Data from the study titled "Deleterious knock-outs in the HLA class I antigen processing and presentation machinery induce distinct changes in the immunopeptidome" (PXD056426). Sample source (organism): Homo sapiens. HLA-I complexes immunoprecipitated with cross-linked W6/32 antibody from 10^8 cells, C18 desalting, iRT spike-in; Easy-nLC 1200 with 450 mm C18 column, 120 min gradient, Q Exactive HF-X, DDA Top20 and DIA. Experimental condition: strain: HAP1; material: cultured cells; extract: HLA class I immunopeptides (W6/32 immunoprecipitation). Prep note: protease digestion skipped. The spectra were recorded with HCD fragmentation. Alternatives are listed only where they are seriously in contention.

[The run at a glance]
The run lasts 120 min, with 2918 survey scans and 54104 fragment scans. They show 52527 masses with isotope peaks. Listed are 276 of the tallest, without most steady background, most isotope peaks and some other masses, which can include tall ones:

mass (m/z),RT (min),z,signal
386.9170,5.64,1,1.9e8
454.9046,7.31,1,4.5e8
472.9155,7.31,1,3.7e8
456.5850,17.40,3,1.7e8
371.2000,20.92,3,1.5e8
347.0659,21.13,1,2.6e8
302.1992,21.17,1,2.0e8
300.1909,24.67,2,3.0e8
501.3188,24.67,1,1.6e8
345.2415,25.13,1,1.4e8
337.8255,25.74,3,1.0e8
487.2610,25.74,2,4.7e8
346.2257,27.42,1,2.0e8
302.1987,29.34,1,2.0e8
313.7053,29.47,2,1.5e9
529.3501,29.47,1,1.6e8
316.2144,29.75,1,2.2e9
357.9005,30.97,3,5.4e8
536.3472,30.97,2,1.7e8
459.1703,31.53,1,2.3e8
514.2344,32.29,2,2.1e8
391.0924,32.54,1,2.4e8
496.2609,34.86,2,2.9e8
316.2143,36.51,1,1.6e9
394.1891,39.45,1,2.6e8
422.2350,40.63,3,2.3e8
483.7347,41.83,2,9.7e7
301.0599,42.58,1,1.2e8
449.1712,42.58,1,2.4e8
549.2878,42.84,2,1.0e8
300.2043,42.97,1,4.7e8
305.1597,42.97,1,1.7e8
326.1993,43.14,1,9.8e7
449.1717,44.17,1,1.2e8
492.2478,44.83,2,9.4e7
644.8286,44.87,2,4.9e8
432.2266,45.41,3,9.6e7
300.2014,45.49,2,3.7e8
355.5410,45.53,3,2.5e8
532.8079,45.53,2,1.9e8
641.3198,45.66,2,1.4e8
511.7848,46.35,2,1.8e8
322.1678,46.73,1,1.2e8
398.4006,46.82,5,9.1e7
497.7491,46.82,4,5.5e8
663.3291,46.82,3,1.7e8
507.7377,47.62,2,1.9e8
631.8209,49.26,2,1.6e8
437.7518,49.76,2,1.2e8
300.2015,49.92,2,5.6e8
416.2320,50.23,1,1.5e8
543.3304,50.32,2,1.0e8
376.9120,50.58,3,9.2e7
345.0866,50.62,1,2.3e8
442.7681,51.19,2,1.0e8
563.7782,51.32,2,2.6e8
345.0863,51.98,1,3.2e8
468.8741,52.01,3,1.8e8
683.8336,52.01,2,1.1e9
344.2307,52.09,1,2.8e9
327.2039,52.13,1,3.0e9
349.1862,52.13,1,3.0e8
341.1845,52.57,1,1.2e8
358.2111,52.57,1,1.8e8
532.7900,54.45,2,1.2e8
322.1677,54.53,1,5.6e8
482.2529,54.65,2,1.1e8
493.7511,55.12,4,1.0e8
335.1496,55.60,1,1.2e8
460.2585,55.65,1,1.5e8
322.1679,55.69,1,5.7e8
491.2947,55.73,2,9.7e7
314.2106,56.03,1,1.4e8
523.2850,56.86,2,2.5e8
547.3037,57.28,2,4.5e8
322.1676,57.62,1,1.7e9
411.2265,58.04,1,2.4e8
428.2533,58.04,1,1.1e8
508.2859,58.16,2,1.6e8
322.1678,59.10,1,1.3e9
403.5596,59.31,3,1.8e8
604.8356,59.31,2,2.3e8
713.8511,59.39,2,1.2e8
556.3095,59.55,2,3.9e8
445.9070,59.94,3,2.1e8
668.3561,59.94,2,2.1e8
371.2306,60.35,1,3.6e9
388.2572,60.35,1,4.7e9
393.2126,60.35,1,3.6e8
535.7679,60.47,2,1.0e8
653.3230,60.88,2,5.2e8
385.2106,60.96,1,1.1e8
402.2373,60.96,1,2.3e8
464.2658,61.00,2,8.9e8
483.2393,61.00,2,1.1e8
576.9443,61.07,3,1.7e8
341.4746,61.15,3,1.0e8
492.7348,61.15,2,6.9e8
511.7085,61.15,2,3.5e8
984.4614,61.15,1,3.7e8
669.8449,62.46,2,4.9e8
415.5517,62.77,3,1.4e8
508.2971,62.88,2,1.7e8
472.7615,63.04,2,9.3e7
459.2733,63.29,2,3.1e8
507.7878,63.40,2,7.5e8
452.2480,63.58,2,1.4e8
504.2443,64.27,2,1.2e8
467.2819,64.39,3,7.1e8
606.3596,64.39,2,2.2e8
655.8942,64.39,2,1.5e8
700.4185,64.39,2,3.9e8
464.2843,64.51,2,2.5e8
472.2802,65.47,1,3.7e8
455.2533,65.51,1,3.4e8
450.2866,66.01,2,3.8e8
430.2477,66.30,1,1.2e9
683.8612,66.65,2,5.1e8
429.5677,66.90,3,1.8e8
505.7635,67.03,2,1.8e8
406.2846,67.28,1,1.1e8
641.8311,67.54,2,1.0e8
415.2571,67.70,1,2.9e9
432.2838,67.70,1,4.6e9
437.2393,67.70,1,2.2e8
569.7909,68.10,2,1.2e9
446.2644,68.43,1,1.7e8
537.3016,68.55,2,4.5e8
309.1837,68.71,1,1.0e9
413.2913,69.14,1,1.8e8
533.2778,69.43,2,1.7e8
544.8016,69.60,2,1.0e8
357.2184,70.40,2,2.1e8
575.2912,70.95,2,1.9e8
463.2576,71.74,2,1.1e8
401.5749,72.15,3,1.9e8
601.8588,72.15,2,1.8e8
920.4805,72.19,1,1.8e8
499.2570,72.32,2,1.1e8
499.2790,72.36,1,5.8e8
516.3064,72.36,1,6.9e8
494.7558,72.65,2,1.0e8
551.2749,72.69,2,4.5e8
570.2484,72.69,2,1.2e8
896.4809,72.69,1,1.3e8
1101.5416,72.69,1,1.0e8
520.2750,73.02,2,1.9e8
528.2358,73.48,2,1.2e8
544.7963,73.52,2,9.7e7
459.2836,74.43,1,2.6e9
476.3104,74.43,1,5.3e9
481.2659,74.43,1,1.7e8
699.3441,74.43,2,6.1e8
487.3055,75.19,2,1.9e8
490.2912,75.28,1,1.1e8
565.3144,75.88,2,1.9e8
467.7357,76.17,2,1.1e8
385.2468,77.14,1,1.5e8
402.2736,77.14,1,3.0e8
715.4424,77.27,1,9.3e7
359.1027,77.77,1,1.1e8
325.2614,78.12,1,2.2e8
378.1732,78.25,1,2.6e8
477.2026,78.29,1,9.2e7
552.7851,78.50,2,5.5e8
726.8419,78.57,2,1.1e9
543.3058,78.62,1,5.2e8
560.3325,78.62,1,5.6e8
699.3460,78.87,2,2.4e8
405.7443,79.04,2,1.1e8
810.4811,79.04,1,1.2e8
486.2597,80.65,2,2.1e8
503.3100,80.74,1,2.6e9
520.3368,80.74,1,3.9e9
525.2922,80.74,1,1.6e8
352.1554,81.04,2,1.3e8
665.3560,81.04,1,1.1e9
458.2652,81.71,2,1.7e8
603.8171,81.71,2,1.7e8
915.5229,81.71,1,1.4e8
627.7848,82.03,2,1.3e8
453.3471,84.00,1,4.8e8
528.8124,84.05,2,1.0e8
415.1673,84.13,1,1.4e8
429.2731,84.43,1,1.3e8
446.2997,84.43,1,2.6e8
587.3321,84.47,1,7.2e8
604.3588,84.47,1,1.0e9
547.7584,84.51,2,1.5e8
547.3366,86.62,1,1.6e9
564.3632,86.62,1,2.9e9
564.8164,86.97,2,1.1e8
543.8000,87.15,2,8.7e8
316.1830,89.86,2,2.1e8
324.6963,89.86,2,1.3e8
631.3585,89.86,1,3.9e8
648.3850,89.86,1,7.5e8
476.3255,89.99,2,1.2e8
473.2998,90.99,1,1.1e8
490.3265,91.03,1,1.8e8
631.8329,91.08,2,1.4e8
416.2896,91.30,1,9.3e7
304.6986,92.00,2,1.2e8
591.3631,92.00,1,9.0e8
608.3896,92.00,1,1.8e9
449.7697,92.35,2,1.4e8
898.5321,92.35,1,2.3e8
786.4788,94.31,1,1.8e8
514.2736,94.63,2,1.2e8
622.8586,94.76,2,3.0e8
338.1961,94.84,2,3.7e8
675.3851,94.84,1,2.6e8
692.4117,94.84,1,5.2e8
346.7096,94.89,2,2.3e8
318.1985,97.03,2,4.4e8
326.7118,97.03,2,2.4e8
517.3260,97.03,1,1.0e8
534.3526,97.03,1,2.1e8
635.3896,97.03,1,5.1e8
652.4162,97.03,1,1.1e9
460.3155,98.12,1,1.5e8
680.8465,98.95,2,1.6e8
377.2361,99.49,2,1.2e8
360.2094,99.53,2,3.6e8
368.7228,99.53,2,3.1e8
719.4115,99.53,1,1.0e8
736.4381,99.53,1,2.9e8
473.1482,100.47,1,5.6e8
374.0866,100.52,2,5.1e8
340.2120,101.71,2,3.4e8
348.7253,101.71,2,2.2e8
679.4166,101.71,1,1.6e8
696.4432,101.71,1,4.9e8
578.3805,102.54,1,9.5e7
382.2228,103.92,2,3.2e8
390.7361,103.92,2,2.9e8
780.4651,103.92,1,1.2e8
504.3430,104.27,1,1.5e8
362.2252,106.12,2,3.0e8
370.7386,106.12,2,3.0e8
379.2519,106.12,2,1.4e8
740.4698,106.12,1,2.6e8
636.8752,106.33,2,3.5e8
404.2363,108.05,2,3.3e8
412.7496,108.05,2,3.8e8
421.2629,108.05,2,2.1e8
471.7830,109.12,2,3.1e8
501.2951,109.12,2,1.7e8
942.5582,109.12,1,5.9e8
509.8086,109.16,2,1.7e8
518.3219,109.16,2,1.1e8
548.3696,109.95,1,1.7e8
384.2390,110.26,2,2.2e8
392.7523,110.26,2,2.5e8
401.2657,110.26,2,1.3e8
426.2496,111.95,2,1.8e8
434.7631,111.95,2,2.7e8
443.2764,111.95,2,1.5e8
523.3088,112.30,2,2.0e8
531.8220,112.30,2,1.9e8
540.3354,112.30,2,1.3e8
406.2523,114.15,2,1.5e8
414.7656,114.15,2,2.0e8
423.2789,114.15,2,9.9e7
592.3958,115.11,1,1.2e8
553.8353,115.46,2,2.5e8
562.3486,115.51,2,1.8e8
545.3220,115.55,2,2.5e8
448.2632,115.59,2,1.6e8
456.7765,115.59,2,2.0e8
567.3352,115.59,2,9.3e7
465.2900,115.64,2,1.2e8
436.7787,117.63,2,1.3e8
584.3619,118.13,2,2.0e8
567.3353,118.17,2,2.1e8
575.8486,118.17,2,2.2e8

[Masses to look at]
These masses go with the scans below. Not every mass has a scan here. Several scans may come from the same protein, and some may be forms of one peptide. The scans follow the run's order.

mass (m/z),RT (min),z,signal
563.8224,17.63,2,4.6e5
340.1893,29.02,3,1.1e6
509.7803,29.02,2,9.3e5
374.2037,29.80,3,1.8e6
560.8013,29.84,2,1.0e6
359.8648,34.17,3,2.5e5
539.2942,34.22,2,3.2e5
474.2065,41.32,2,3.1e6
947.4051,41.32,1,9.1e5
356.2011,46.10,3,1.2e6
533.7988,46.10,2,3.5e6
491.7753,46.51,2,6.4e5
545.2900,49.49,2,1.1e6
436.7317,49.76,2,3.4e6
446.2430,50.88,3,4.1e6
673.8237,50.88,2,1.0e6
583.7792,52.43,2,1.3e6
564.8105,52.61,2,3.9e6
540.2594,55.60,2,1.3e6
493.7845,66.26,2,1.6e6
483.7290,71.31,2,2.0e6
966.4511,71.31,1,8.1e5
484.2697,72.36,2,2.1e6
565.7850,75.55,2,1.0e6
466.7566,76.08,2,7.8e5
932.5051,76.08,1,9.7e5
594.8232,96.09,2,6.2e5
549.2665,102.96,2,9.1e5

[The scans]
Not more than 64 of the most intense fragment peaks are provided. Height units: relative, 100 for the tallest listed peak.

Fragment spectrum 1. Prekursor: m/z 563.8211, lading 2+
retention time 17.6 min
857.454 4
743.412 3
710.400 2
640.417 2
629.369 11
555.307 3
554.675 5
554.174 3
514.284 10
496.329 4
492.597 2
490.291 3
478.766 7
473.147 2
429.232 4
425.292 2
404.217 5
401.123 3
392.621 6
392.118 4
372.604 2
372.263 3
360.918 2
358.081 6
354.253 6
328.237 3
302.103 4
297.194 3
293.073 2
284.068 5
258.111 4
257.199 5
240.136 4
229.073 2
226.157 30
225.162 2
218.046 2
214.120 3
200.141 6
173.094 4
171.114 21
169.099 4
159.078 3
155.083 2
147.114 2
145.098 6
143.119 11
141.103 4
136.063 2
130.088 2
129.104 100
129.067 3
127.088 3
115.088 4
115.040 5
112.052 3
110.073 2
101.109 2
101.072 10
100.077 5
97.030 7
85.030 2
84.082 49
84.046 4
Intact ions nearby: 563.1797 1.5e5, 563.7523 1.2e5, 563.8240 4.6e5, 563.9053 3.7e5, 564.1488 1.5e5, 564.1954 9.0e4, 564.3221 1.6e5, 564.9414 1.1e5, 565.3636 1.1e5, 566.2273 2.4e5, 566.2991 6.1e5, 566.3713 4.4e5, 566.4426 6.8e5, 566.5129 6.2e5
Assignments: 404.217 y3+ +KQE; 629.369 y5+ +PK; 743.412 y6+ +N; 857.454 y7+ +N; 429.232 y7++; 478.766 y8++ +V; 514.284 y9++ +A; 171.114 b2+ +VA; 490.291 b9++; 258.111 y2-H2O+; 143.119 a2+; 555.307 precursor-NH3++; 84.046 immonium E-H2O; 84.082 immonium K-NH3; 101.072 immonium Q; 101.109 immonium K
First choice: VAVNNPKKQE
Conf.: 0.99
Source protein: Dolichyl-diphosphooligosaccharide--protein glycosyltransferase subunit 4 (OST4, P0C6T2)

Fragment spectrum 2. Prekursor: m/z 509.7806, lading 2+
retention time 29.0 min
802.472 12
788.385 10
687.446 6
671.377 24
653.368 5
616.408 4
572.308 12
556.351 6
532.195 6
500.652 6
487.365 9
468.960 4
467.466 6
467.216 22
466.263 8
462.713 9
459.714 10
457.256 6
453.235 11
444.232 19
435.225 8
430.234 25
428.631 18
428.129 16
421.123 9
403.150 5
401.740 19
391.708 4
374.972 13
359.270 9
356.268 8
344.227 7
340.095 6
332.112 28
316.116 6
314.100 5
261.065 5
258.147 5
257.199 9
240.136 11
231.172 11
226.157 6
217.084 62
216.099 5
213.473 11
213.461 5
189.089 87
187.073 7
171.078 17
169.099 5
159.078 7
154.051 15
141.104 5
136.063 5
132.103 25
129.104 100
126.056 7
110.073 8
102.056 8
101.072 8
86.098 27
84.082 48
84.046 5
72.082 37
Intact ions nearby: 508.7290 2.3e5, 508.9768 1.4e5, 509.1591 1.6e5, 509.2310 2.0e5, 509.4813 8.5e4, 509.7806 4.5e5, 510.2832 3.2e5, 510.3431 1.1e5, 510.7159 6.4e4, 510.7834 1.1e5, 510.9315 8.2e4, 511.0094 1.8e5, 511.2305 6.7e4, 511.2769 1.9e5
Assignments: 132.103 y1+ +L; 231.172 y2+ +V; 359.270 y3+ +K; 487.365 y4+ +K; 616.408 y5+ +E; 687.446 y6+ +A; 344.227 y6++; 802.472 y7+ +D; 401.740 y7++; 466.263 y8++ +E; 217.084 b2+ +SE; 332.112 b3+ +D; 403.150 b4+ +A; 532.195 b5+ +E; 788.385 b7+ +KK; 444.232 b8++ +V; 457.256 y8-H2O++; 314.100 b3-H2O+; 435.225 b8-H2O++; 189.089 a2+; 159.078 int. DA-CO; 187.073 int. DA; 240.136 int. EK-H2O; 257.199 int. KK; 258.147 int. EK; 316.116 int. EDA; 356.268 int. KKV; 72.082 immonium V; 84.046 immonium E-H2O; 84.082 immonium K-NH3; 86.098 immonium L/I; 102.056 immonium E
First choice: SEDAEKKVL
Conf.: 0.99
Source protein: Y-box-binding protein 3 (YBX3, P16989)

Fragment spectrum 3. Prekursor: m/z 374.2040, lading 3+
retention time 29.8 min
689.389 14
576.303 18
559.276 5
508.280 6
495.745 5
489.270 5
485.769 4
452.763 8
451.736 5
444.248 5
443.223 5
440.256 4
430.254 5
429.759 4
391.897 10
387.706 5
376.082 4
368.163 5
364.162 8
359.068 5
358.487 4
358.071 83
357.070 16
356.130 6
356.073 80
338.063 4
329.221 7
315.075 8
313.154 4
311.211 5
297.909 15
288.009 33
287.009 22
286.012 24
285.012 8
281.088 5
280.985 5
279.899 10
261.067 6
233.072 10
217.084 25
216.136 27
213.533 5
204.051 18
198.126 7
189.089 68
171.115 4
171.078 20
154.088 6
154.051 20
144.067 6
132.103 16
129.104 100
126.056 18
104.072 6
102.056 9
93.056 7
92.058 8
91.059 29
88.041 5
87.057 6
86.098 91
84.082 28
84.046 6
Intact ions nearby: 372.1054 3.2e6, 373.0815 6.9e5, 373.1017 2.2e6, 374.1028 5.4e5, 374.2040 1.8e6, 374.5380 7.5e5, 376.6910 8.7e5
Assignments: 132.103 y1+ +L; 489.270 y4+ +KDN; 576.303 y5+ +S; 689.389 y6+ +L; 452.763 y8++ +SK; 217.084 b2+ +SE; 559.276 y5-NH3+; 444.248 y8-NH3++; 508.280 y9-H2O++; 189.089 a2+; 311.211 int. SKL-H2O; 329.221 int. SKL; 84.046 immonium E-H2O; 84.082 immonium K-NH3; 86.098 immonium L/I; 87.057 immonium N; 88.041 immonium D; 102.056 immonium E
First choice: SESKLSKDNL
Conf.: 0.99
Source protein: U3 small nucleolar RNA-associated protein 18 homolog (UTP18, Q9Y5J1)

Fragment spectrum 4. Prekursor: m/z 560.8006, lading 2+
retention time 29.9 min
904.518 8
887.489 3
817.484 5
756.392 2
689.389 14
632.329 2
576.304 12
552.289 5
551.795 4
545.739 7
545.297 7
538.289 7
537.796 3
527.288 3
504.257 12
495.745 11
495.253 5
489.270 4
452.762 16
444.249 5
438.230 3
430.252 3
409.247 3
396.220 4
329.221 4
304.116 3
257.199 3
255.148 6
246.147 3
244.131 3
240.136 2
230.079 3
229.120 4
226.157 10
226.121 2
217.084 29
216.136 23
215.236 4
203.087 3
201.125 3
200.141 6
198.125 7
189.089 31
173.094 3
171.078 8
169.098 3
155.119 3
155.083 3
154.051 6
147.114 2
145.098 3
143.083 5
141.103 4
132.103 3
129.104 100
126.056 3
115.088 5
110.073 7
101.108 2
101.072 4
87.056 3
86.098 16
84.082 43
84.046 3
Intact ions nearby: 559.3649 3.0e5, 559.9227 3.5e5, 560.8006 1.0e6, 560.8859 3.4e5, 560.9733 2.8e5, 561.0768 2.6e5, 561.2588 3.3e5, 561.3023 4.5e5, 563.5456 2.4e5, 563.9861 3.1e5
Same neutral mass as scan 3, in a different charge state and at about the same time. The peaks in common include scan 3's b2+, y1+, y4+, y5+, y6+ and y8++.
Assignments: 132.103 y1+ +L; 246.147 y2+ +N; 489.270 y4+ +KD; 576.304 y5+ +S; 689.389 y6+ +L; 817.484 y7+ +K; 409.247 y7++; 904.518 y8+ +S; 452.762 y8++; 217.084 b2+ +SE; 304.116 b3+ +S; 545.297 b5+ +KL; 632.329 b6+ +S; 438.230 b8++ +KD; 495.253 b9++ +N; 229.120 y2-NH3+; 887.489 y8-NH3+; 444.249 y8-NH3++; 527.288 b5-H2O+; 189.089 a2+; 551.795 precursor-H2O++; 552.289 precursor-NH3++; 329.221 int. SKL; 84.046 immonium E-H2O; 84.082 immonium K-NH3; 86.098 immonium L/I; 87.056 immonium N; 101.108 immonium K
First choice: SESKLSKDNL
Conf.: 0.99
Source protein: U3 small nucleolar RNA-associated protein 18 homolog (UTP18, Q9Y5J1)

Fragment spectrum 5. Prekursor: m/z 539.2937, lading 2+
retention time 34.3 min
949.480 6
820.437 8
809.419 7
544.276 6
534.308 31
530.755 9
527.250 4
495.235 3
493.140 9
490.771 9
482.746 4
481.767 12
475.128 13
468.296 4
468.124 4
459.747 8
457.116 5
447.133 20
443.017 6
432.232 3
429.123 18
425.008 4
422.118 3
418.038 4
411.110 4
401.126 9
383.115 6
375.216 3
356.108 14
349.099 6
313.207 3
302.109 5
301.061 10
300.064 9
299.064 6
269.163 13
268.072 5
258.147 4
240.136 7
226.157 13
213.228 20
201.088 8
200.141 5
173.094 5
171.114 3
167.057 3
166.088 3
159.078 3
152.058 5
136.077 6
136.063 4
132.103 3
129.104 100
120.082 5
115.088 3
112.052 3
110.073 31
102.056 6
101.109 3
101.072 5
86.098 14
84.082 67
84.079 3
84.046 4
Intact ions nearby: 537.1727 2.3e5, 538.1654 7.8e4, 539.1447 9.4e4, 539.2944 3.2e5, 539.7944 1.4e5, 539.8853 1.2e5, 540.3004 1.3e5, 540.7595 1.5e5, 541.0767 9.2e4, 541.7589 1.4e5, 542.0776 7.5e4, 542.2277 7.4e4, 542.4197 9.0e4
Assignments: 132.103 y1+ +L; 269.163 y2+ +H; 534.308 y5+ +PPA; 820.437 y8+ +SAQ; 949.480 y9+ +E; 258.147 b2+ +KE; 544.276 b5+ +SAQ; 809.419 b8+ +PPA; 240.136 b2-H2O+; 527.250 b5-NH3+; 101.109 a1+; 84.046 immonium E-H2O; 84.082 immonium K-NH3; 86.098 immonium L/I; 101.072 immonium Q; 102.056 immonium E; 110.073 immonium H
First choice: KESAQPPAHL
Conf.: 0.99
Source protein: Copper chaperone for superoxide dismutase (CCS, O14618)

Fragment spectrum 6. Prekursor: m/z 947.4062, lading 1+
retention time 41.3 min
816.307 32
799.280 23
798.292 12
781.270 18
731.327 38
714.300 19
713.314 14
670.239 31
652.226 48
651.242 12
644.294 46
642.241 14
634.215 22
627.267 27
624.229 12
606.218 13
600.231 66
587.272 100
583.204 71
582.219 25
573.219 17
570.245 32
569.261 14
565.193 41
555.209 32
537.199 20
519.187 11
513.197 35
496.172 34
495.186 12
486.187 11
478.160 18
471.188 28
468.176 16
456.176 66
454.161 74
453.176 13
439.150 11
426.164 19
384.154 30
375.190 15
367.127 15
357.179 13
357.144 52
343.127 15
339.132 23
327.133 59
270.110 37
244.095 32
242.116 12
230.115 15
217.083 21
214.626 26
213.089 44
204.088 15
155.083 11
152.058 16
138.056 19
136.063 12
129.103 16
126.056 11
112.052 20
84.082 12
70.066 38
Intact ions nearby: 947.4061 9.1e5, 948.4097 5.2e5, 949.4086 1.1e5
Assignments: 375.190 y3+ +NEL; 587.272 y5+ +PD; 644.294 y6+ +G; 731.327 y7+ +S; 217.083 b2+ +SE; 573.219 b6+; 816.307 b8+ +NE; 357.179 y3-H2O+; 569.261 y5-H2O+; 570.245 y5-NH3+; 627.267 y6-NH3+; 713.314 y7-H2O+; 714.300 y7-NH3+; 343.127 b4-H2O+; 555.209 b6-H2O+; 670.239 b7-NH3+; 798.292 b8-H2O+; 799.280 b8-NH3+; 242.116 int. SGP; 270.110 int. GPD; 327.133 int. PDN; 357.144 int. SGPD; 384.154 int. GPDN; 456.176 int. PDNE; 70.066 immonium P
First choice: SESGPDNEL
Conf.: 0.99
Source protein: E3 ubiquitin-protein ligase RNF135 (RNF135, Q8IUD6)

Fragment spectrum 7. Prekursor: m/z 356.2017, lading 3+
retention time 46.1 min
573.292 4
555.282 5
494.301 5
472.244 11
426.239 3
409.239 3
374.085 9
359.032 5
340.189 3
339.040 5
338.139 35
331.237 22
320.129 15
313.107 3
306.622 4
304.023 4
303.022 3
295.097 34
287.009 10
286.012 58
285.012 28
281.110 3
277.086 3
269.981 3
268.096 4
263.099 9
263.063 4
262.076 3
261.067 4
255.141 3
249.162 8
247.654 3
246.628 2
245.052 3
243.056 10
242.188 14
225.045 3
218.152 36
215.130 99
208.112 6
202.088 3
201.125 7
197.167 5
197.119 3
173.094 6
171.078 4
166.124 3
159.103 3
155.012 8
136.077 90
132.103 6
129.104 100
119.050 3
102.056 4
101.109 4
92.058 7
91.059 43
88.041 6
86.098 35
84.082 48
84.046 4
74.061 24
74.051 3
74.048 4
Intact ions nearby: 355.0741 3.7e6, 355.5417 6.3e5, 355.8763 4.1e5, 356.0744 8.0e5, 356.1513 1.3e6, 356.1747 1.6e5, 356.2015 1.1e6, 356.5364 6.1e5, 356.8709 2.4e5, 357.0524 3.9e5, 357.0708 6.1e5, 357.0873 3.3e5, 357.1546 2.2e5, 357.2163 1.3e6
Assignments: 218.152 y2+ +KA; 331.237 y3+ +I; 166.124 y3++; 494.301 y4+ +Y; 247.654 y4++; 242.188 b2+ +KL; 472.244 b4+ +DD; 573.292 b5+ +T; 201.125 y2-NH3+; 340.189 b3-NH3+; 555.282 b5-H2O+; 101.109 a1+; 74.061 immonium T; 84.082 immonium K-NH3; 86.098 immonium L/I; 88.041 immonium D; 136.077 immonium Y
First choice: KLDDTYIKA
Conf.: 0.99
Source protein: DnaJ homolog subfamily C member 7 (DNAJC7, Q99615)

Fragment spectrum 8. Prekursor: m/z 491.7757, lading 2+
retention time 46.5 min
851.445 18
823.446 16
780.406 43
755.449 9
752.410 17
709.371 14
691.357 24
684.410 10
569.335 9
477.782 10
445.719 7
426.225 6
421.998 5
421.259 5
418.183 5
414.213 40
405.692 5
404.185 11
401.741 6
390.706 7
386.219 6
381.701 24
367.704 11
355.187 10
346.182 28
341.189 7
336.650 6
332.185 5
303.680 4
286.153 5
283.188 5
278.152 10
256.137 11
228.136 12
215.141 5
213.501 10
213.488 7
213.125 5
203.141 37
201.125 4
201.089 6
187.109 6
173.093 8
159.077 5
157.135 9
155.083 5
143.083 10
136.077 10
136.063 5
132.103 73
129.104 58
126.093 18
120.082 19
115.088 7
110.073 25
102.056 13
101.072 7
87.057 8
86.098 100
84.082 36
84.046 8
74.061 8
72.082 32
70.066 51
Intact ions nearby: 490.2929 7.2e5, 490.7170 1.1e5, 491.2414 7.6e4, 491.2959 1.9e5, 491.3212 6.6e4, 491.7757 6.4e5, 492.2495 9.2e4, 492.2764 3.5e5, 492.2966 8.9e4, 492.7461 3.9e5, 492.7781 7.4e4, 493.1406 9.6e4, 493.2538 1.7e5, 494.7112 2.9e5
Assignments: 132.103 y1+ +L; 203.141 y2+ +A; 569.335 y6+; 286.153 b2+ +RE; 414.213 b3+ +Q; 256.137 b4++ +P; 709.371 b6+ +PT; 355.187 b6++; 780.406 b7+ +A; 390.706 b7++; 851.445 b8+ +A; 426.225 b8++; 691.357 b6-H2O+; 346.182 b6-H2O++; 381.701 b7-H2O++; 386.219 a3+; 752.410 a7+; 823.446 a8+; 115.088 int. AA-CO; 143.083 int. AA; 155.083 int. TA-H2O; 173.093 int. TA; 341.189 int. PTAA; 70.066 immonium P; 74.061 immonium T; 84.046 immonium E-H2O; 86.098 immonium L/I; 101.072 immonium Q; 102.056 immonium E
First choice: REQPPTAAL
Conf.: 0.99
Source protein: Ewing's tumor-associated antigen 1 (ETAA1, Q9NY74)

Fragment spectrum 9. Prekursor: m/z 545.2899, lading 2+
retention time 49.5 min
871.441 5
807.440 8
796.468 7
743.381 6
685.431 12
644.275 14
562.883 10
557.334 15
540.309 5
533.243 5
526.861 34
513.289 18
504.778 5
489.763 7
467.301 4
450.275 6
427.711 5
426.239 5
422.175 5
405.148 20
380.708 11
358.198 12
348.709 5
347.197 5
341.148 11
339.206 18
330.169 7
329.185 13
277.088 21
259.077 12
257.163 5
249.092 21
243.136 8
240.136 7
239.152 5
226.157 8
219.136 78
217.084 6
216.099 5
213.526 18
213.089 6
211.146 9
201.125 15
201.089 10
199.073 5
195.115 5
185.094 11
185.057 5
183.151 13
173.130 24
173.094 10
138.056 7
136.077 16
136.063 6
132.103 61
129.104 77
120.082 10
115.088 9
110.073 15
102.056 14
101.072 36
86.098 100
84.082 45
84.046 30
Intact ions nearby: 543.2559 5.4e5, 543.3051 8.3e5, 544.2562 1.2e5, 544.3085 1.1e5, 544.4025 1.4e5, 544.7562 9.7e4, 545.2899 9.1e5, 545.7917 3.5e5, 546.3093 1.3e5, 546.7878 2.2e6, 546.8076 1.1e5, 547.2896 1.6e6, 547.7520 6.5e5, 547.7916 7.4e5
Assignments: 132.103 y1+ +L; 219.136 y2+ +S; 347.197 y3+ +Q; 557.334 y5+ +PL; 685.431 y6+ +K; 277.088 b2+ +M[+15.9949]E; 405.148 b3+ +Q; 533.243 b4+ +K; 743.381 b6+ +PL; 871.441 b7+ +Q; 201.125 y2-H2O+; 329.185 y3-H2O+; 330.169 y3-NH3+; 540.309 y5-NH3+; 796.468 y7-NH3+; 213.089 b2-CH4SO+; 259.077 b2-H2O+; 341.148 b3-CH4SO+; 807.440 b7-CH4SO+; 427.711 b7-NH3++; 249.092 a2+; 513.289 precursor-CH4SO++; 183.151 int. PL-CO; 211.146 int. PL; 216.099 int. QS; 226.157 int. KP; 257.163 int. QK; 339.206 int. PLQ; 426.239 int. PLQS; 467.301 int. QKPL; 84.046 immonium E-H2O; 84.082 immonium K-NH3; 86.098 immonium L/I; 101.072 immonium Q; 102.056 immonium E
First choice: M[+15.9949]EQKPLQSL
Conf.: 0.99
Source protein: Ankyrin repeat domain-containing protein 50 (ANKRD50, Q9ULJ7)

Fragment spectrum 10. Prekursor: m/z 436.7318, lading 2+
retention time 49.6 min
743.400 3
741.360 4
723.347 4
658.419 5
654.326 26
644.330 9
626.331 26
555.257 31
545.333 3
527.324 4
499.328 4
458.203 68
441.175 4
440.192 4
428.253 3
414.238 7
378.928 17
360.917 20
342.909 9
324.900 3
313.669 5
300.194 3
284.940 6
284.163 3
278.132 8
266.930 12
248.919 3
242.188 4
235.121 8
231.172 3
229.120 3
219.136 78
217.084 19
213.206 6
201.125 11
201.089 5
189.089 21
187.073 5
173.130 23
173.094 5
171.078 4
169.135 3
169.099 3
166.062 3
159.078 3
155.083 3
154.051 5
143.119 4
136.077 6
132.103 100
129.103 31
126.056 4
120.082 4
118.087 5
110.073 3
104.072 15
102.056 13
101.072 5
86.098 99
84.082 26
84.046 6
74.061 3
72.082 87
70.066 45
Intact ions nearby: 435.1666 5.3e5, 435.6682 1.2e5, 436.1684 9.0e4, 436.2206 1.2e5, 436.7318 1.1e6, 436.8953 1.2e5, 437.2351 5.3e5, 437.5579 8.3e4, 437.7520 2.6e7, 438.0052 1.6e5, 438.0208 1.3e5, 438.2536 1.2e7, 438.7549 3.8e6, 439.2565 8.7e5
Assignments: 132.103 y1+ +L; 219.136 y2+ +S; 458.203 b4+; 555.257 b5+ +P; 278.132 b5++; 654.326 b6+ +V; 741.360 b7+ +S; 201.125 y2-H2O+; 300.194 y3-H2O+; 440.192 b4-H2O+; 441.175 b4-NH3+; 723.347 b7-H2O+; 626.331 a6+; 159.078 int. EG-CO; 187.073 int. EG; 284.163 int. PVS; 70.066 immonium P; 72.082 immonium V; 84.046 immonium E-H2O; 86.098 immonium L/I; 102.056 immonium E
First choice: REGDPVSL
Conf.: 0.98
Source protein: Telomerase Cajal body protein 1 (WRAP53, Q9BUR4)

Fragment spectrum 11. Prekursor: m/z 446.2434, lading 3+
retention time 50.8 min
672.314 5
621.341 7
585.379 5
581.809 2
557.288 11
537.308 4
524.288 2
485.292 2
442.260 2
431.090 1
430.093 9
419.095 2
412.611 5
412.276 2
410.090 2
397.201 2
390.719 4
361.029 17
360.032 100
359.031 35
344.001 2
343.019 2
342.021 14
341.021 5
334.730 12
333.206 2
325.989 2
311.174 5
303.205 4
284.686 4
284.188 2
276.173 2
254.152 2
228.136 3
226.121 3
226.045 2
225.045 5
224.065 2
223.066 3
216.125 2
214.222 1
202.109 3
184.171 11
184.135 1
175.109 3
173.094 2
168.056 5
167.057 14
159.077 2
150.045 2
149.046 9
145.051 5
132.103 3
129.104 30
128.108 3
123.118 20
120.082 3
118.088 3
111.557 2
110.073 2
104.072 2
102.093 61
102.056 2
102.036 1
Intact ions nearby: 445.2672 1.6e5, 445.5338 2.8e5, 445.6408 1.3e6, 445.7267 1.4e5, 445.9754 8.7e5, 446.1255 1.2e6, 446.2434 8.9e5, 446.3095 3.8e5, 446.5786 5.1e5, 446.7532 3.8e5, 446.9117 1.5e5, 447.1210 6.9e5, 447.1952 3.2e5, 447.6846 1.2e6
Assignments: 118.088 y1+ +V; 175.109 y2+ +G; 303.205 y3+ +K; 537.308 y5+ +SF; 333.206 y6++ +K; 390.719 y7++ +D; 442.260 b3+ +RVW; 557.288 b4+ +D; 672.314 b5+ +D; 581.809 b9++; 120.082 b2-NH3++
First choice: RVWDDKSFKGV
Conf.: 0.90
Source protein: Lysine-specific histone demethylase 2 (KDM1B, Q8NB78)

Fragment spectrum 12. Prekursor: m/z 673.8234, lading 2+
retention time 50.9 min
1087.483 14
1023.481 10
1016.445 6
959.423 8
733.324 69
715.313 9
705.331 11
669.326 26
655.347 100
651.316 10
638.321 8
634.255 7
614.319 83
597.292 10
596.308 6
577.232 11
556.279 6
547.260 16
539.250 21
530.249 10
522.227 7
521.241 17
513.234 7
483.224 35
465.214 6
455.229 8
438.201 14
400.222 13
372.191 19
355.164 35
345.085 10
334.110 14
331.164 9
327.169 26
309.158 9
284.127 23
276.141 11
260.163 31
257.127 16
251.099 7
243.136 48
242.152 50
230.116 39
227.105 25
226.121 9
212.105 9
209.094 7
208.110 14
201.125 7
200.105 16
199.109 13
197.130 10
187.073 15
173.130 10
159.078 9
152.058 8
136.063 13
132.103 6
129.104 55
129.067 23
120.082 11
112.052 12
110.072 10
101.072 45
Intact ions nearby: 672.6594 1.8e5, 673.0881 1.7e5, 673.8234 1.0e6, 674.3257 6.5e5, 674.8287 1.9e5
Assignments: 132.103 y1+ +L; 260.163 y2+ +Q; 614.319 y6+; 187.073 b2+ +GE; 334.110 b3+ +M[+15.9949]; 577.232 b5+ +KD; 634.255 b6+ +G; 733.324 b7+ +V; 959.423 b9+ +PE; 1016.445 b10+ +G; 1087.483 b11+ +A; 242.152 y2-H2O+; 243.136 y2-NH3+; 596.308 y6-H2O+; 597.292 y6-NH3+; 513.234 b5-CH4SO+; 669.326 b7-CH4SO+; 715.313 b7-H2O+; 1023.481 b11-CH4SO+; 159.078 a2+; 705.331 a7+; 257.127 int. GAQ; 284.127 int. PEG; 355.164 int. PEGA; 400.222 int. KDGV; 483.224 int. PEGAQ; 101.072 immonium Q
First choice: GEM[+15.9949]KDGVPEGAQL
Conf.: 0.99
Source protein: Y-box-binding protein 3 (YBX3, P16989)

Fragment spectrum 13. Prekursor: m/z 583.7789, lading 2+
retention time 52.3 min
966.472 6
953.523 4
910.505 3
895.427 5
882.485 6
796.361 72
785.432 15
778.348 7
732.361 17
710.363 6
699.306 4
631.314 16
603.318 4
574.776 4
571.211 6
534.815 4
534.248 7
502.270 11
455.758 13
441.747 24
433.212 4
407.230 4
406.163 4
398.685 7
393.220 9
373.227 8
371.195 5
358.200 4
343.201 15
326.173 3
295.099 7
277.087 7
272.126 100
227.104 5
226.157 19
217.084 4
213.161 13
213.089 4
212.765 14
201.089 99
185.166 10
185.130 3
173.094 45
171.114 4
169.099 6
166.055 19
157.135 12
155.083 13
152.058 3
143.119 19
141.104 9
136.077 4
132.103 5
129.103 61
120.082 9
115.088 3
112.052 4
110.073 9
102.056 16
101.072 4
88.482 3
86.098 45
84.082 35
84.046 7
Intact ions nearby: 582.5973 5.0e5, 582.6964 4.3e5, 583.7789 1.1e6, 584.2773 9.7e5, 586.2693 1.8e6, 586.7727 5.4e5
Assignments: 166.055 y1+ +M[+15.9949]; 295.099 y2+ +E; 571.211 y4+ +FE; 699.306 y5+ +K; 796.361 y6+ +P; 398.685 y6++; 895.427 y7+ +V; 966.472 y8+ +A; 201.089 b2+ +AE; 272.126 b3+ +A; 371.195 b4+ +V; 277.087 y2-H2O+; 732.361 y6-CH4SO+; 778.348 y6-H2O+; 173.094 a2+; 343.201 a4+; 574.776 precursor-H2O++; 143.119 int. AV-CO; 171.114 int. AV; 226.157 int. PK; 373.227 int. PKF; 406.163 int. FEE; 502.270 int. PKFE; 631.314 int. PKFEE; 84.046 immonium E-H2O; 84.082 immonium K-NH3; 102.056 immonium E; 120.082 immonium F
First choice: AEAVPKFEEM[+15.9949]
Conf.: 0.99
Source protein: RNA guanine-N7 methyltransferase activating subunit (RAMAC, Q9BTL3)

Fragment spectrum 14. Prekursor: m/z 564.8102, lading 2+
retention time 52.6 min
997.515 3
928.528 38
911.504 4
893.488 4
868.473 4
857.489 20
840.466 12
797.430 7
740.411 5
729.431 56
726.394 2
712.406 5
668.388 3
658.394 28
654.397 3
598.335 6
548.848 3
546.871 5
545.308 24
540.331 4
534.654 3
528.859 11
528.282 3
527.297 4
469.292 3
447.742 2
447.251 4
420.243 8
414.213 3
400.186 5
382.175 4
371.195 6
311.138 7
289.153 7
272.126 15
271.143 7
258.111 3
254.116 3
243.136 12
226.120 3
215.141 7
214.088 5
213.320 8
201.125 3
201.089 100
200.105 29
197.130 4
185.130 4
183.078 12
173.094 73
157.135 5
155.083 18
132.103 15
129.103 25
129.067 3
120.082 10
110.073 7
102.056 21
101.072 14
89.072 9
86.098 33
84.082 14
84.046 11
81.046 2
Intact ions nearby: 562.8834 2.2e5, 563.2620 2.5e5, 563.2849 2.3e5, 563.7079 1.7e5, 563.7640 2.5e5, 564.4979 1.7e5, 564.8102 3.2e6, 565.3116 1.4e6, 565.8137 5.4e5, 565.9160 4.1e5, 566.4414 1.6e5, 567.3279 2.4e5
Assignments: 132.103 y1+ +L; 545.308 y4+ +RQE; 658.394 y5+ +L; 729.431 y6+ +A; 857.489 y7+ +Q; 928.528 y8+ +A; 201.089 b2+ +AE; 272.126 b3+ +A; 400.186 b4+ +Q; 740.411 b7+ +ALR; 868.473 b8+ +Q; 997.515 b9+ +E; 243.136 y2-H2O+; 371.195 y3-H2O+; 527.297 y4-H2O+; 528.282 y4-NH3+; 712.406 y6-NH3+; 840.466 y7-NH3+; 420.243 y7-H2O++; 911.504 y8-NH3+; 183.078 b2-H2O+; 254.116 b3-H2O+; 382.175 b4-H2O+; 173.094 a2+; 157.135 int. AL-CO; 185.130 int. AL; 200.105 int. AQ; 258.111 int. QE; 271.143 int. AQA; 414.213 int. RQE; 469.292 int. QALR; 84.046 immonium E-H2O; 86.098 immonium L/I; 101.072 immonium Q; 102.056 immonium E
First choice: AEAQALRQEL
Conf.: 0.99
Source protein: Pre-B-cell leukemia transcription factor-interacting protein 1 (PBXIP1, Q96AQ6)

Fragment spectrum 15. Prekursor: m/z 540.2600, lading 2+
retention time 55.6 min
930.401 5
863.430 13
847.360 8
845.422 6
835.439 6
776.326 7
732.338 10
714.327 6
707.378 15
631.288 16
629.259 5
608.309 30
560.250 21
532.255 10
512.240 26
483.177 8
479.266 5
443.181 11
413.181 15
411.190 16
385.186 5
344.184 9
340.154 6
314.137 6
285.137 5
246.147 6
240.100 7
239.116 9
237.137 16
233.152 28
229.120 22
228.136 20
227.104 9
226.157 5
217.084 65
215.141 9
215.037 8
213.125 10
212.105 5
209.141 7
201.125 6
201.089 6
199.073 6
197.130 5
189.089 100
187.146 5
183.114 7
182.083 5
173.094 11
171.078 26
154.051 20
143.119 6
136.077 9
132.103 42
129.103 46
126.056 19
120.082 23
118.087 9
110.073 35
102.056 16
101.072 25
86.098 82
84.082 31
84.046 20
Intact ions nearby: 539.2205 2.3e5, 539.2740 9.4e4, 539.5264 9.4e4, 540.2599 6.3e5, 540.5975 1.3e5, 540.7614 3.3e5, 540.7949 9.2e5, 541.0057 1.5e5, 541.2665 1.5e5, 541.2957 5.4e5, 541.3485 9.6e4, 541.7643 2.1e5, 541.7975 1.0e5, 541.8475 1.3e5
Assignments: 132.103 y1+ +L; 233.152 y2+ +T; 863.430 y8+; 217.084 b2+ +SE; 629.259 b6+; 776.326 b7+ +F; 847.360 b8+ +A; 215.141 y2-H2O+; 845.422 y8-H2O+; 199.073 b2-H2O+; 930.401 b9-H2O+; 189.089 a2+; 173.094 int. AT; 239.116 int. TH; 285.137 int. HF; 413.181 int. SSTH; 84.046 immonium E-H2O; 86.098 immonium L/I; 102.056 immonium E; 110.073 immonium H; 120.082 immonium F
First choice: SESSTHFATL
Conf.: 0.99
Source protein: Krev interaction trapped protein 1 (KRIT1, O00522)

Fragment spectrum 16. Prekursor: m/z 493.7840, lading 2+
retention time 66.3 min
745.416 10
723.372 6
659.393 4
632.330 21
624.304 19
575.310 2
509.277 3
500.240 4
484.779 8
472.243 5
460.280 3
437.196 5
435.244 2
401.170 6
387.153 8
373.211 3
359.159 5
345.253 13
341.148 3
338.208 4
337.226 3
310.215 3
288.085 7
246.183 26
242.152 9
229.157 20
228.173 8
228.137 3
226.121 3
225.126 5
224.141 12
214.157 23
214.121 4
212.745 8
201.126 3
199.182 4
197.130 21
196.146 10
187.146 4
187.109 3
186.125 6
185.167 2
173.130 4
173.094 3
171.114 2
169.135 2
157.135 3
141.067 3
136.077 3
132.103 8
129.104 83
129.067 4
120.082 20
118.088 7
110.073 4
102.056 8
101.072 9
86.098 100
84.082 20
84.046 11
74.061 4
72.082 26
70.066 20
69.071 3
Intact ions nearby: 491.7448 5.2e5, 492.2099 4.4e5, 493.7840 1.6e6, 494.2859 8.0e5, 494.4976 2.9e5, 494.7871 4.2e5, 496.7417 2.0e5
Assignments: 118.088 y1+ +V; 246.183 y2+ +K; 345.253 y3+ +V; 460.280 y4+ +D; 575.310 y5+ +D; 632.330 y6+ +G; 745.416 y7+ +I; 373.211 y7++; 242.152 b2+ +QL; 435.244 b8++; 228.173 y2-H2O+; 229.157 y2-NH3+; 224.141 b2-H2O+; 225.126 b2-NH3+; 337.226 b3-H2O+; 338.208 b3-NH3+; 509.277 b5-H2O+; 624.304 b6-H2O+; 723.372 b7-H2O+; 101.072 a1+; 214.157 a2+; 484.779 precursor-H2O++; 171.114 int. IG; 288.085 int. GDD; 387.153 int. GDDV; 401.170 int. IGDD; 72.082 immonium V; 84.046 immonium Q-NH3; 84.082 immonium K-NH3; 86.098 immonium L/I
First choice: QLIGDDVKV
Conf.: 0.99
Source protein: Vacuolar protein sorting-associated protein 29 (VPS29, Q9UBQ0)

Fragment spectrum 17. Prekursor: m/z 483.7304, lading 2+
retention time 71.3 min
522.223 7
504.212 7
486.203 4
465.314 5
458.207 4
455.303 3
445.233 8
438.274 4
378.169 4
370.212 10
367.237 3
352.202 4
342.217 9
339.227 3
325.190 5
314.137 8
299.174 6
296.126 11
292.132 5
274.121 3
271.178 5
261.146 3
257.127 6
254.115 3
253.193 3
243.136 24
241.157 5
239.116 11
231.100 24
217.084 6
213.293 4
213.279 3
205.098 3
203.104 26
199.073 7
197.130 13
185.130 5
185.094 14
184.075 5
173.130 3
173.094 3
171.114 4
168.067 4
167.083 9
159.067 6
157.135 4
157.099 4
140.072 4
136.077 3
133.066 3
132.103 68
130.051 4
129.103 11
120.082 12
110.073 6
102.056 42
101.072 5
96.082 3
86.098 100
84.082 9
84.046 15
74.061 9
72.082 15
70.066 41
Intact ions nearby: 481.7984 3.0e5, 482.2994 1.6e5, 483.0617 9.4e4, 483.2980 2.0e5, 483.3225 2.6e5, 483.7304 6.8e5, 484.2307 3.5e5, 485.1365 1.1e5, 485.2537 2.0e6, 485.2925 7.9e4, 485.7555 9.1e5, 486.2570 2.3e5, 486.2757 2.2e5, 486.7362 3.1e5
Assignments: 132.103 y1+ +L; 261.146 y2+ +E; 445.233 y4+ +PS; 231.100 b2+ +TE; 378.169 b3+ +F; 522.223 b5+ +GS; 243.136 y2-H2O+; 504.212 b5-H2O+; 74.061 a1+; 203.104 a2+; 157.099 int. SP-CO; 167.083 int. SP-H2O; 185.094 int. SP; 199.073 int. SE-H2O; 205.098 int. FG; 217.084 int. SE; 274.121 int. FGS-H2O; 292.132 int. FGS; 296.126 int. PSE-H2O; 314.137 int. PSE; 70.066 immonium P; 84.046 immonium E-H2O; 86.098 immonium L/I; 102.056 immonium E; 120.082 immonium F
First choice: TEFGSPSEL
Conf.: 0.99
Source protein: Telomerase Cajal body protein 1 (WRAP53, Q9BUR4)

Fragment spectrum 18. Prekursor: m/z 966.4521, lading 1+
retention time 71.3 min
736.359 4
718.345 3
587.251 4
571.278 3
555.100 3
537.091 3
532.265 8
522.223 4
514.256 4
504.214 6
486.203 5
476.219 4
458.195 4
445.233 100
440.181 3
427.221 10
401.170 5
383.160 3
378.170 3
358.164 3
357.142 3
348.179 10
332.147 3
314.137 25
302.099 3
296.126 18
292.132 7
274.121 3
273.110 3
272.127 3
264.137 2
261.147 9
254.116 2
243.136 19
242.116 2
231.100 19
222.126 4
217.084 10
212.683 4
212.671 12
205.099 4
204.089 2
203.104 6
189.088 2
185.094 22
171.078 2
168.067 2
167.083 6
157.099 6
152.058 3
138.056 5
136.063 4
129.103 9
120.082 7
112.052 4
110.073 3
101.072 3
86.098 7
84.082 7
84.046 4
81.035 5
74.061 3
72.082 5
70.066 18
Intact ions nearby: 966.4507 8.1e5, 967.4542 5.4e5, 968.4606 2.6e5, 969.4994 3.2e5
Same neutral mass as scan 17, at another charge and at about the same time. The peaks in common include scan 17's b2+, b3+, b5+, y2+ and y4+.
Assignments: 261.147 y2+ +EL; 348.179 y3+ +S; 445.233 y4+ +P; 532.265 y5+ +S; 736.359 y7+ +FG; 231.100 b2+ +TE; 378.170 b3+ +F; 522.223 b5+ +GS; 243.136 y2-H2O+; 427.221 y4-H2O+; 514.256 y5-H2O+; 571.278 y6-H2O+; 718.345 y7-H2O+; 504.214 b5-H2O+; 74.061 a1+; 203.104 a2+; 157.099 int. SP-CO; 167.083 int. SP-H2O; 185.094 int. SP; 189.088 int. SE-CO; 205.099 int. FG; 217.084 int. SE; 242.116 int. GSP; 254.116 int. SPS-H2O; 272.127 int. SPS; 274.121 int. FGS-H2O; 292.132 int. FGS; 296.126 int. PSE-H2O; 314.137 int. PSE; 401.170 int. SPSE; 70.066 immonium P; 84.046 immonium E-H2O; 86.098 immonium L/I; 120.082 immonium F
First choice: TEFGSPSEL
Conf.: 0.99
Source protein: Telomerase Cajal body protein 1 (WRAP53, Q9BUR4)

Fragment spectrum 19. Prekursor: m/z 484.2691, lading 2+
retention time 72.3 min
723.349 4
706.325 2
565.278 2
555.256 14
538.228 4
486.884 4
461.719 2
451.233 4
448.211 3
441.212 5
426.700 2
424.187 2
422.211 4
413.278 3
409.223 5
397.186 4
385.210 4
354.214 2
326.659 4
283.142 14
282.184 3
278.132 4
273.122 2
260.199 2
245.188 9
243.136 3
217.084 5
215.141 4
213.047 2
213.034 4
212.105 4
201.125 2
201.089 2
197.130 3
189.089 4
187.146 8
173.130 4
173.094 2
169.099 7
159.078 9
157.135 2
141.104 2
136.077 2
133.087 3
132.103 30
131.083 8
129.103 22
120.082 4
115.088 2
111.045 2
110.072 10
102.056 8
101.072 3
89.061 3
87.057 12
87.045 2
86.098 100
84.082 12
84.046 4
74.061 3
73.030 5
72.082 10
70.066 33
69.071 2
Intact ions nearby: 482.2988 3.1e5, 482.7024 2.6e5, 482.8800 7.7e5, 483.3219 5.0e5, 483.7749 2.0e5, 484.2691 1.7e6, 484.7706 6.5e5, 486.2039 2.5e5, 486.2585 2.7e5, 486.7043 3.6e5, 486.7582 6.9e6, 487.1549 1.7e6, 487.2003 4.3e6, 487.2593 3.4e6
Assignments: 132.103 y1+ +L; 245.188 y2+ +I; 413.278 y4+ +PA; 159.078 b2+ +SA; 273.122 b3+ +N; 441.212 b5+ +PA; 555.256 b6+ +N; 723.349 b8+ +PA; 424.187 b5-NH3+; 538.228 b6-NH3+; 706.325 b8-NH3+; 131.083 a2+; 141.104 int. PA-CO; 169.099 int. PA; 212.105 int. NP; 282.184 int. PAI; 283.142 int. ANP; 397.186 int. NPAN; 451.233 int. PANPA; 70.066 immonium P; 86.098 immonium L/I; 87.057 immonium N
First choice: SANPANPAIL
Conf.: 0.99
Source protein: Syntenin-1 (SDCBP, O00560)

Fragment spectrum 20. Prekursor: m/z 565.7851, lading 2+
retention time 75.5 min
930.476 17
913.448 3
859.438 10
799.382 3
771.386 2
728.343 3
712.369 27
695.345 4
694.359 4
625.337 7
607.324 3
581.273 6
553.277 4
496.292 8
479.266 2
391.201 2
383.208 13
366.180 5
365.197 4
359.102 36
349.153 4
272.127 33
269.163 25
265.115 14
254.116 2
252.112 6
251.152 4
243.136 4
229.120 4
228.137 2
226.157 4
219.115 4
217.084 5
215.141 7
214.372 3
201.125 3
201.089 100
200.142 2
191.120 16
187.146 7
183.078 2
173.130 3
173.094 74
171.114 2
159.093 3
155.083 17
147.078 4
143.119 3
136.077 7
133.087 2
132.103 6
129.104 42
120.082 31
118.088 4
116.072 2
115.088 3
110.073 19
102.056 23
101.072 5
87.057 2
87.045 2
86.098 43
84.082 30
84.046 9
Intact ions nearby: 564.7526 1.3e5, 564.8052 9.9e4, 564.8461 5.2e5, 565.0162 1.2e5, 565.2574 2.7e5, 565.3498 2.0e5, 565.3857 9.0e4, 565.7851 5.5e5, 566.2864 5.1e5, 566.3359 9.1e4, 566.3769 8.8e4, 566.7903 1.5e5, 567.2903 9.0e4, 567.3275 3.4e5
Assignments: 132.103 y1+ +L; 269.163 y2+ +H; 383.208 y3+ +N; 496.292 y4+ +L; 625.337 y5+ +E; 712.369 y6+ +S; 859.438 y7+ +F; 930.476 y8+ +A; 201.089 b2+ +AE; 272.127 b3+ +A; 251.152 y2-H2O+; 365.197 y3-H2O+; 366.180 y3-NH3+; 479.266 y4-NH3+; 607.324 y5-H2O+; 694.359 y6-H2O+; 695.345 y6-NH3+; 913.448 y8-NH3+; 183.078 b2-H2O+; 254.116 b3-H2O+; 173.094 a2+; 191.120 int. AF-CO; 200.142 int. LN-CO; 215.141 int. EL-CO; 217.084 int. SE; 219.115 int. AF; 228.137 int. LN; 243.136 int. EL; 252.112 int. NH; 84.046 immonium E-H2O; 86.098 immonium L/I; 87.057 immonium N; 102.056 immonium E; 110.073 immonium H; 120.082 immonium F
First choice: AEAFSELNHL
Conf.: 0.99
Source protein: Protein ELYS (AHCTF1, Q8WYP5)

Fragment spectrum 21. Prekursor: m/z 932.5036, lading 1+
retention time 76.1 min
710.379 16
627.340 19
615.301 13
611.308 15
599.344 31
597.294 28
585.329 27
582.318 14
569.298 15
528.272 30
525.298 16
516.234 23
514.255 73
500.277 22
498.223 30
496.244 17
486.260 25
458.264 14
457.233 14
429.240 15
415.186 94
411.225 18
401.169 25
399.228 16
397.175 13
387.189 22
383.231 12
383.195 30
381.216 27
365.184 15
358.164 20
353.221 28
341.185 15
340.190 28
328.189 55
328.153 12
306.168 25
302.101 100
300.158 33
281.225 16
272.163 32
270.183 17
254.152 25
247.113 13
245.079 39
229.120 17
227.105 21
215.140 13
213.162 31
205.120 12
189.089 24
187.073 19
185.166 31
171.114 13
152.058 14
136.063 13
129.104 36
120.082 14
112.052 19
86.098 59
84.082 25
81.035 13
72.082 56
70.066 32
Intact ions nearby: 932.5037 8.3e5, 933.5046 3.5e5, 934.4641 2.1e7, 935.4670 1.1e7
Assignments: 205.120 y2+ +SV; 306.168 y3+ +T; 213.162 b2+ +VL; 328.189 b3+ +D; 457.233 b4+ +E; 514.255 b5+ +G; 627.340 b6+ +L; 458.264 y5-H2O+; 496.244 b5-H2O+; 710.379 b7-H2O+; 185.166 a2+; 429.240 a4+; 486.260 a5+; 599.344 a6+; 254.152 int. GLT-H2O; 272.163 int. GLT; 300.158 int. EGL; 302.101 int. DEG; 358.164 int. LDE; 415.186 int. LDEG; 72.082 immonium V; 86.098 immonium L/I
First choice: VLDEGLTSV
Conf.: 0.99
Source protein: Protein ELYS (AHCTF1, Q8WYP5)

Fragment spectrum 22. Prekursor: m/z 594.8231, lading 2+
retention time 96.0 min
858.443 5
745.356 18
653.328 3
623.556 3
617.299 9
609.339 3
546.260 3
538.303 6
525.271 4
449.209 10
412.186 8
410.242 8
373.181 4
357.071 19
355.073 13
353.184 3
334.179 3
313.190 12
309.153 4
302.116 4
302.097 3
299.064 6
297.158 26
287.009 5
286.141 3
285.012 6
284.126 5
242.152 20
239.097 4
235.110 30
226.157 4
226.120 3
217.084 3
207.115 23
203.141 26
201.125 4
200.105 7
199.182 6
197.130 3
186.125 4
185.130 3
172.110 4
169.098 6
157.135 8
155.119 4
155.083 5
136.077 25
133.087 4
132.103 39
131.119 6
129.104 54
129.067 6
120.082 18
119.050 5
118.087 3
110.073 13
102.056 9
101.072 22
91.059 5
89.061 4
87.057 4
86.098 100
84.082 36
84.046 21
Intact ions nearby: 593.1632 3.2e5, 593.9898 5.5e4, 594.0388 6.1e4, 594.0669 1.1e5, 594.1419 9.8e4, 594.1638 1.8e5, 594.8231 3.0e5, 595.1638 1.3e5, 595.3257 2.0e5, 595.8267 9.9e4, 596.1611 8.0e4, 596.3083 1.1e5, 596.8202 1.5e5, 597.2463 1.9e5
Assignments: 132.103 y1+ +L; 203.141 y2+ +A; 235.110 b2+ +YA; 334.179 b3+ +V; 449.209 b4+ +D; 546.260 b5+ +P; 617.299 b6+ +A; 745.356 b7+ +Q; 858.443 b8+ +L; 185.130 y2-H2O+; 313.190 y3-H2O+; 207.115 a2+; 284.126 int. DPA; 286.141 int. AVD; 297.158 int. PAQ; 410.242 int. PAQL; 412.186 int. DPAQ; 538.303 int. PAQLQ; 609.339 int. PAQLQA; 84.046 immonium Q-NH3; 86.098 immonium L/I; 101.072 immonium Q; 136.077 immonium Y
First choice: YAVDPAQLQAL
Conf.: 0.99
Source protein: Zinc finger homeobox protein 3 (ZFHX3, Q15911)

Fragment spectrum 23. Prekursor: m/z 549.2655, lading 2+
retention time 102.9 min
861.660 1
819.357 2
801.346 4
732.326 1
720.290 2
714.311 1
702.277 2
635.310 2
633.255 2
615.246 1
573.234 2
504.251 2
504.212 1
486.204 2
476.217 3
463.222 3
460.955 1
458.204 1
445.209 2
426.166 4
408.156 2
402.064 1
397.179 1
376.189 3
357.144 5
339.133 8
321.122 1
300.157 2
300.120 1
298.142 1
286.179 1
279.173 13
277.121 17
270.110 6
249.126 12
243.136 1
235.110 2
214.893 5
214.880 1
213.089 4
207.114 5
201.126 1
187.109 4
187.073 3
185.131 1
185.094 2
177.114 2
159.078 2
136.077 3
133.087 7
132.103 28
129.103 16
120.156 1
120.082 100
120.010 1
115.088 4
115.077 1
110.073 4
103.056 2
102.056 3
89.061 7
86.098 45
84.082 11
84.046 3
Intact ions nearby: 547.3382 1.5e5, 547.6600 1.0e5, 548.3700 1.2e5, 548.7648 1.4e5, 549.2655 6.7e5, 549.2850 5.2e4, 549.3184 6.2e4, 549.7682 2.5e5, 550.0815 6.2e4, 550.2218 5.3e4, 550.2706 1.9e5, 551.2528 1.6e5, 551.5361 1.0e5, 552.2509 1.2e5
Assignments: 132.103 y1+ +L; 279.173 y2+ +F; 635.310 y6+; 277.121 b2+ +FE; 376.189 b3+ +V; 463.222 b4+ +S; 732.326 b7+ +PDG; 819.357 b8+ +S; 445.209 b4-H2O+; 714.311 b7-H2O+; 801.346 b8-H2O+; 249.126 a2+; 185.094 int. SP; 187.109 int. VS; 207.114 int. SF-CO; 213.089 int. PD; 235.110 int. SF; 270.110 int. PDG; 300.120 int. SPD; 357.144 int. SPDG; 504.212 int. PDGSF; 84.046 immonium E-H2O; 86.098 immonium L/I; 102.056 immonium E; 120.082 immonium F
First choice: FEVSPDGSFL
Conf.: 0.99
Source protein: U3 small nucleolar RNA-associated protein 18 homolog (UTP18, Q9Y5J1)

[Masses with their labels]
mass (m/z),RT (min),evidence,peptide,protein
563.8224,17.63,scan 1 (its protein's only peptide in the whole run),VAVNNPKKQE,OST4 (rests on one peptide)
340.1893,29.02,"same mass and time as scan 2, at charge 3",SEDAEKKVL,YBX3
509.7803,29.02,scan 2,SEDAEKKVL,YBX3
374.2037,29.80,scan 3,SESKLSKDNL,UTP18
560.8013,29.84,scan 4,SESKLSKDNL,UTP18
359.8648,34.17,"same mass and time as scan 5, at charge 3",KESAQPPAHL,CCS
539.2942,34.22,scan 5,KESAQPPAHL,CCS
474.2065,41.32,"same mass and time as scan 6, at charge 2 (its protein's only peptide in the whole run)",SESGPDNEL,RNF135 (rests on one peptide)
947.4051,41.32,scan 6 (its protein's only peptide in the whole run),SESGPDNEL,RNF135 (rests on one peptide)
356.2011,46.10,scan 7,KLDDTYIKA,DNAJC7
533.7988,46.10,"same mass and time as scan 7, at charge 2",KLDDTYIKA,DNAJC7
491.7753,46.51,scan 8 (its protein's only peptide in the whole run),REQPPTAAL,ETAA1 (rests on one peptide)
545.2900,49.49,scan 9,M[+15.9949]EQKPLQSL,ANKRD50
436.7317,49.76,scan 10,REGDPVSL,WRAP53
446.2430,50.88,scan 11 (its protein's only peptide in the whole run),RVWDDKSFKGV,KDM1B (rests on one peptide)
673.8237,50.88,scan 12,GEM[+15.9949]KDGVPEGAQL,YBX3
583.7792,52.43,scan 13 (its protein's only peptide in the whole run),AEAVPKFEEM[+15.9949],RAMAC (rests on one peptide)
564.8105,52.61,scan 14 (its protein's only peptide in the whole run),AEAQALRQEL,PBXIP1 (rests on one peptide)
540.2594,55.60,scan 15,SESSTHFATL,KRIT1
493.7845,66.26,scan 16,QLIGDDVKV,VPS29
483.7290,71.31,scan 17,TEFGSPSEL,WRAP53
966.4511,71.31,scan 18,TEFGSPSEL,WRAP53
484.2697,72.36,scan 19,SANPANPAIL,SDCBP
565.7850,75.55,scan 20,AEAFSELNHL,AHCTF1
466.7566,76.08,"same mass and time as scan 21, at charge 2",VLDEGLTSV,AHCTF1
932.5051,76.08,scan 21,VLDEGLTSV,AHCTF1
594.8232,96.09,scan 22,YAVDPAQLQAL,ZFHX3
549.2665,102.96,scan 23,FEVSPDGSFL,UTP18

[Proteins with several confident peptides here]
- Scans 2 and 12: 2 peptides of Y-box-binding protein 3 (YBX3, P16989). These scans cover residues 79-87 and 265-277 of its 372 residues.
- Scans 3, 4 and 23: 2 peptides of U3 small nucleolar RNA-associated protein 18 homolog (UTP18, Q9Y5J1). These scans cover residues 169-178 and 347-356 of its 556 residues.
- Scans 10, 17 and 18: 2 peptides of Telomerase Cajal body protein 1 (WRAP53, Q9BUR4). These scans cover residues 68-75 and 81-89 of its 548 residues.
- Scans 20 and 21: 2 peptides of Protein ELYS (AHCTF1, Q8WYP5). These scans cover residues 1392-1401 and 1430-1438 of its 2266 residues.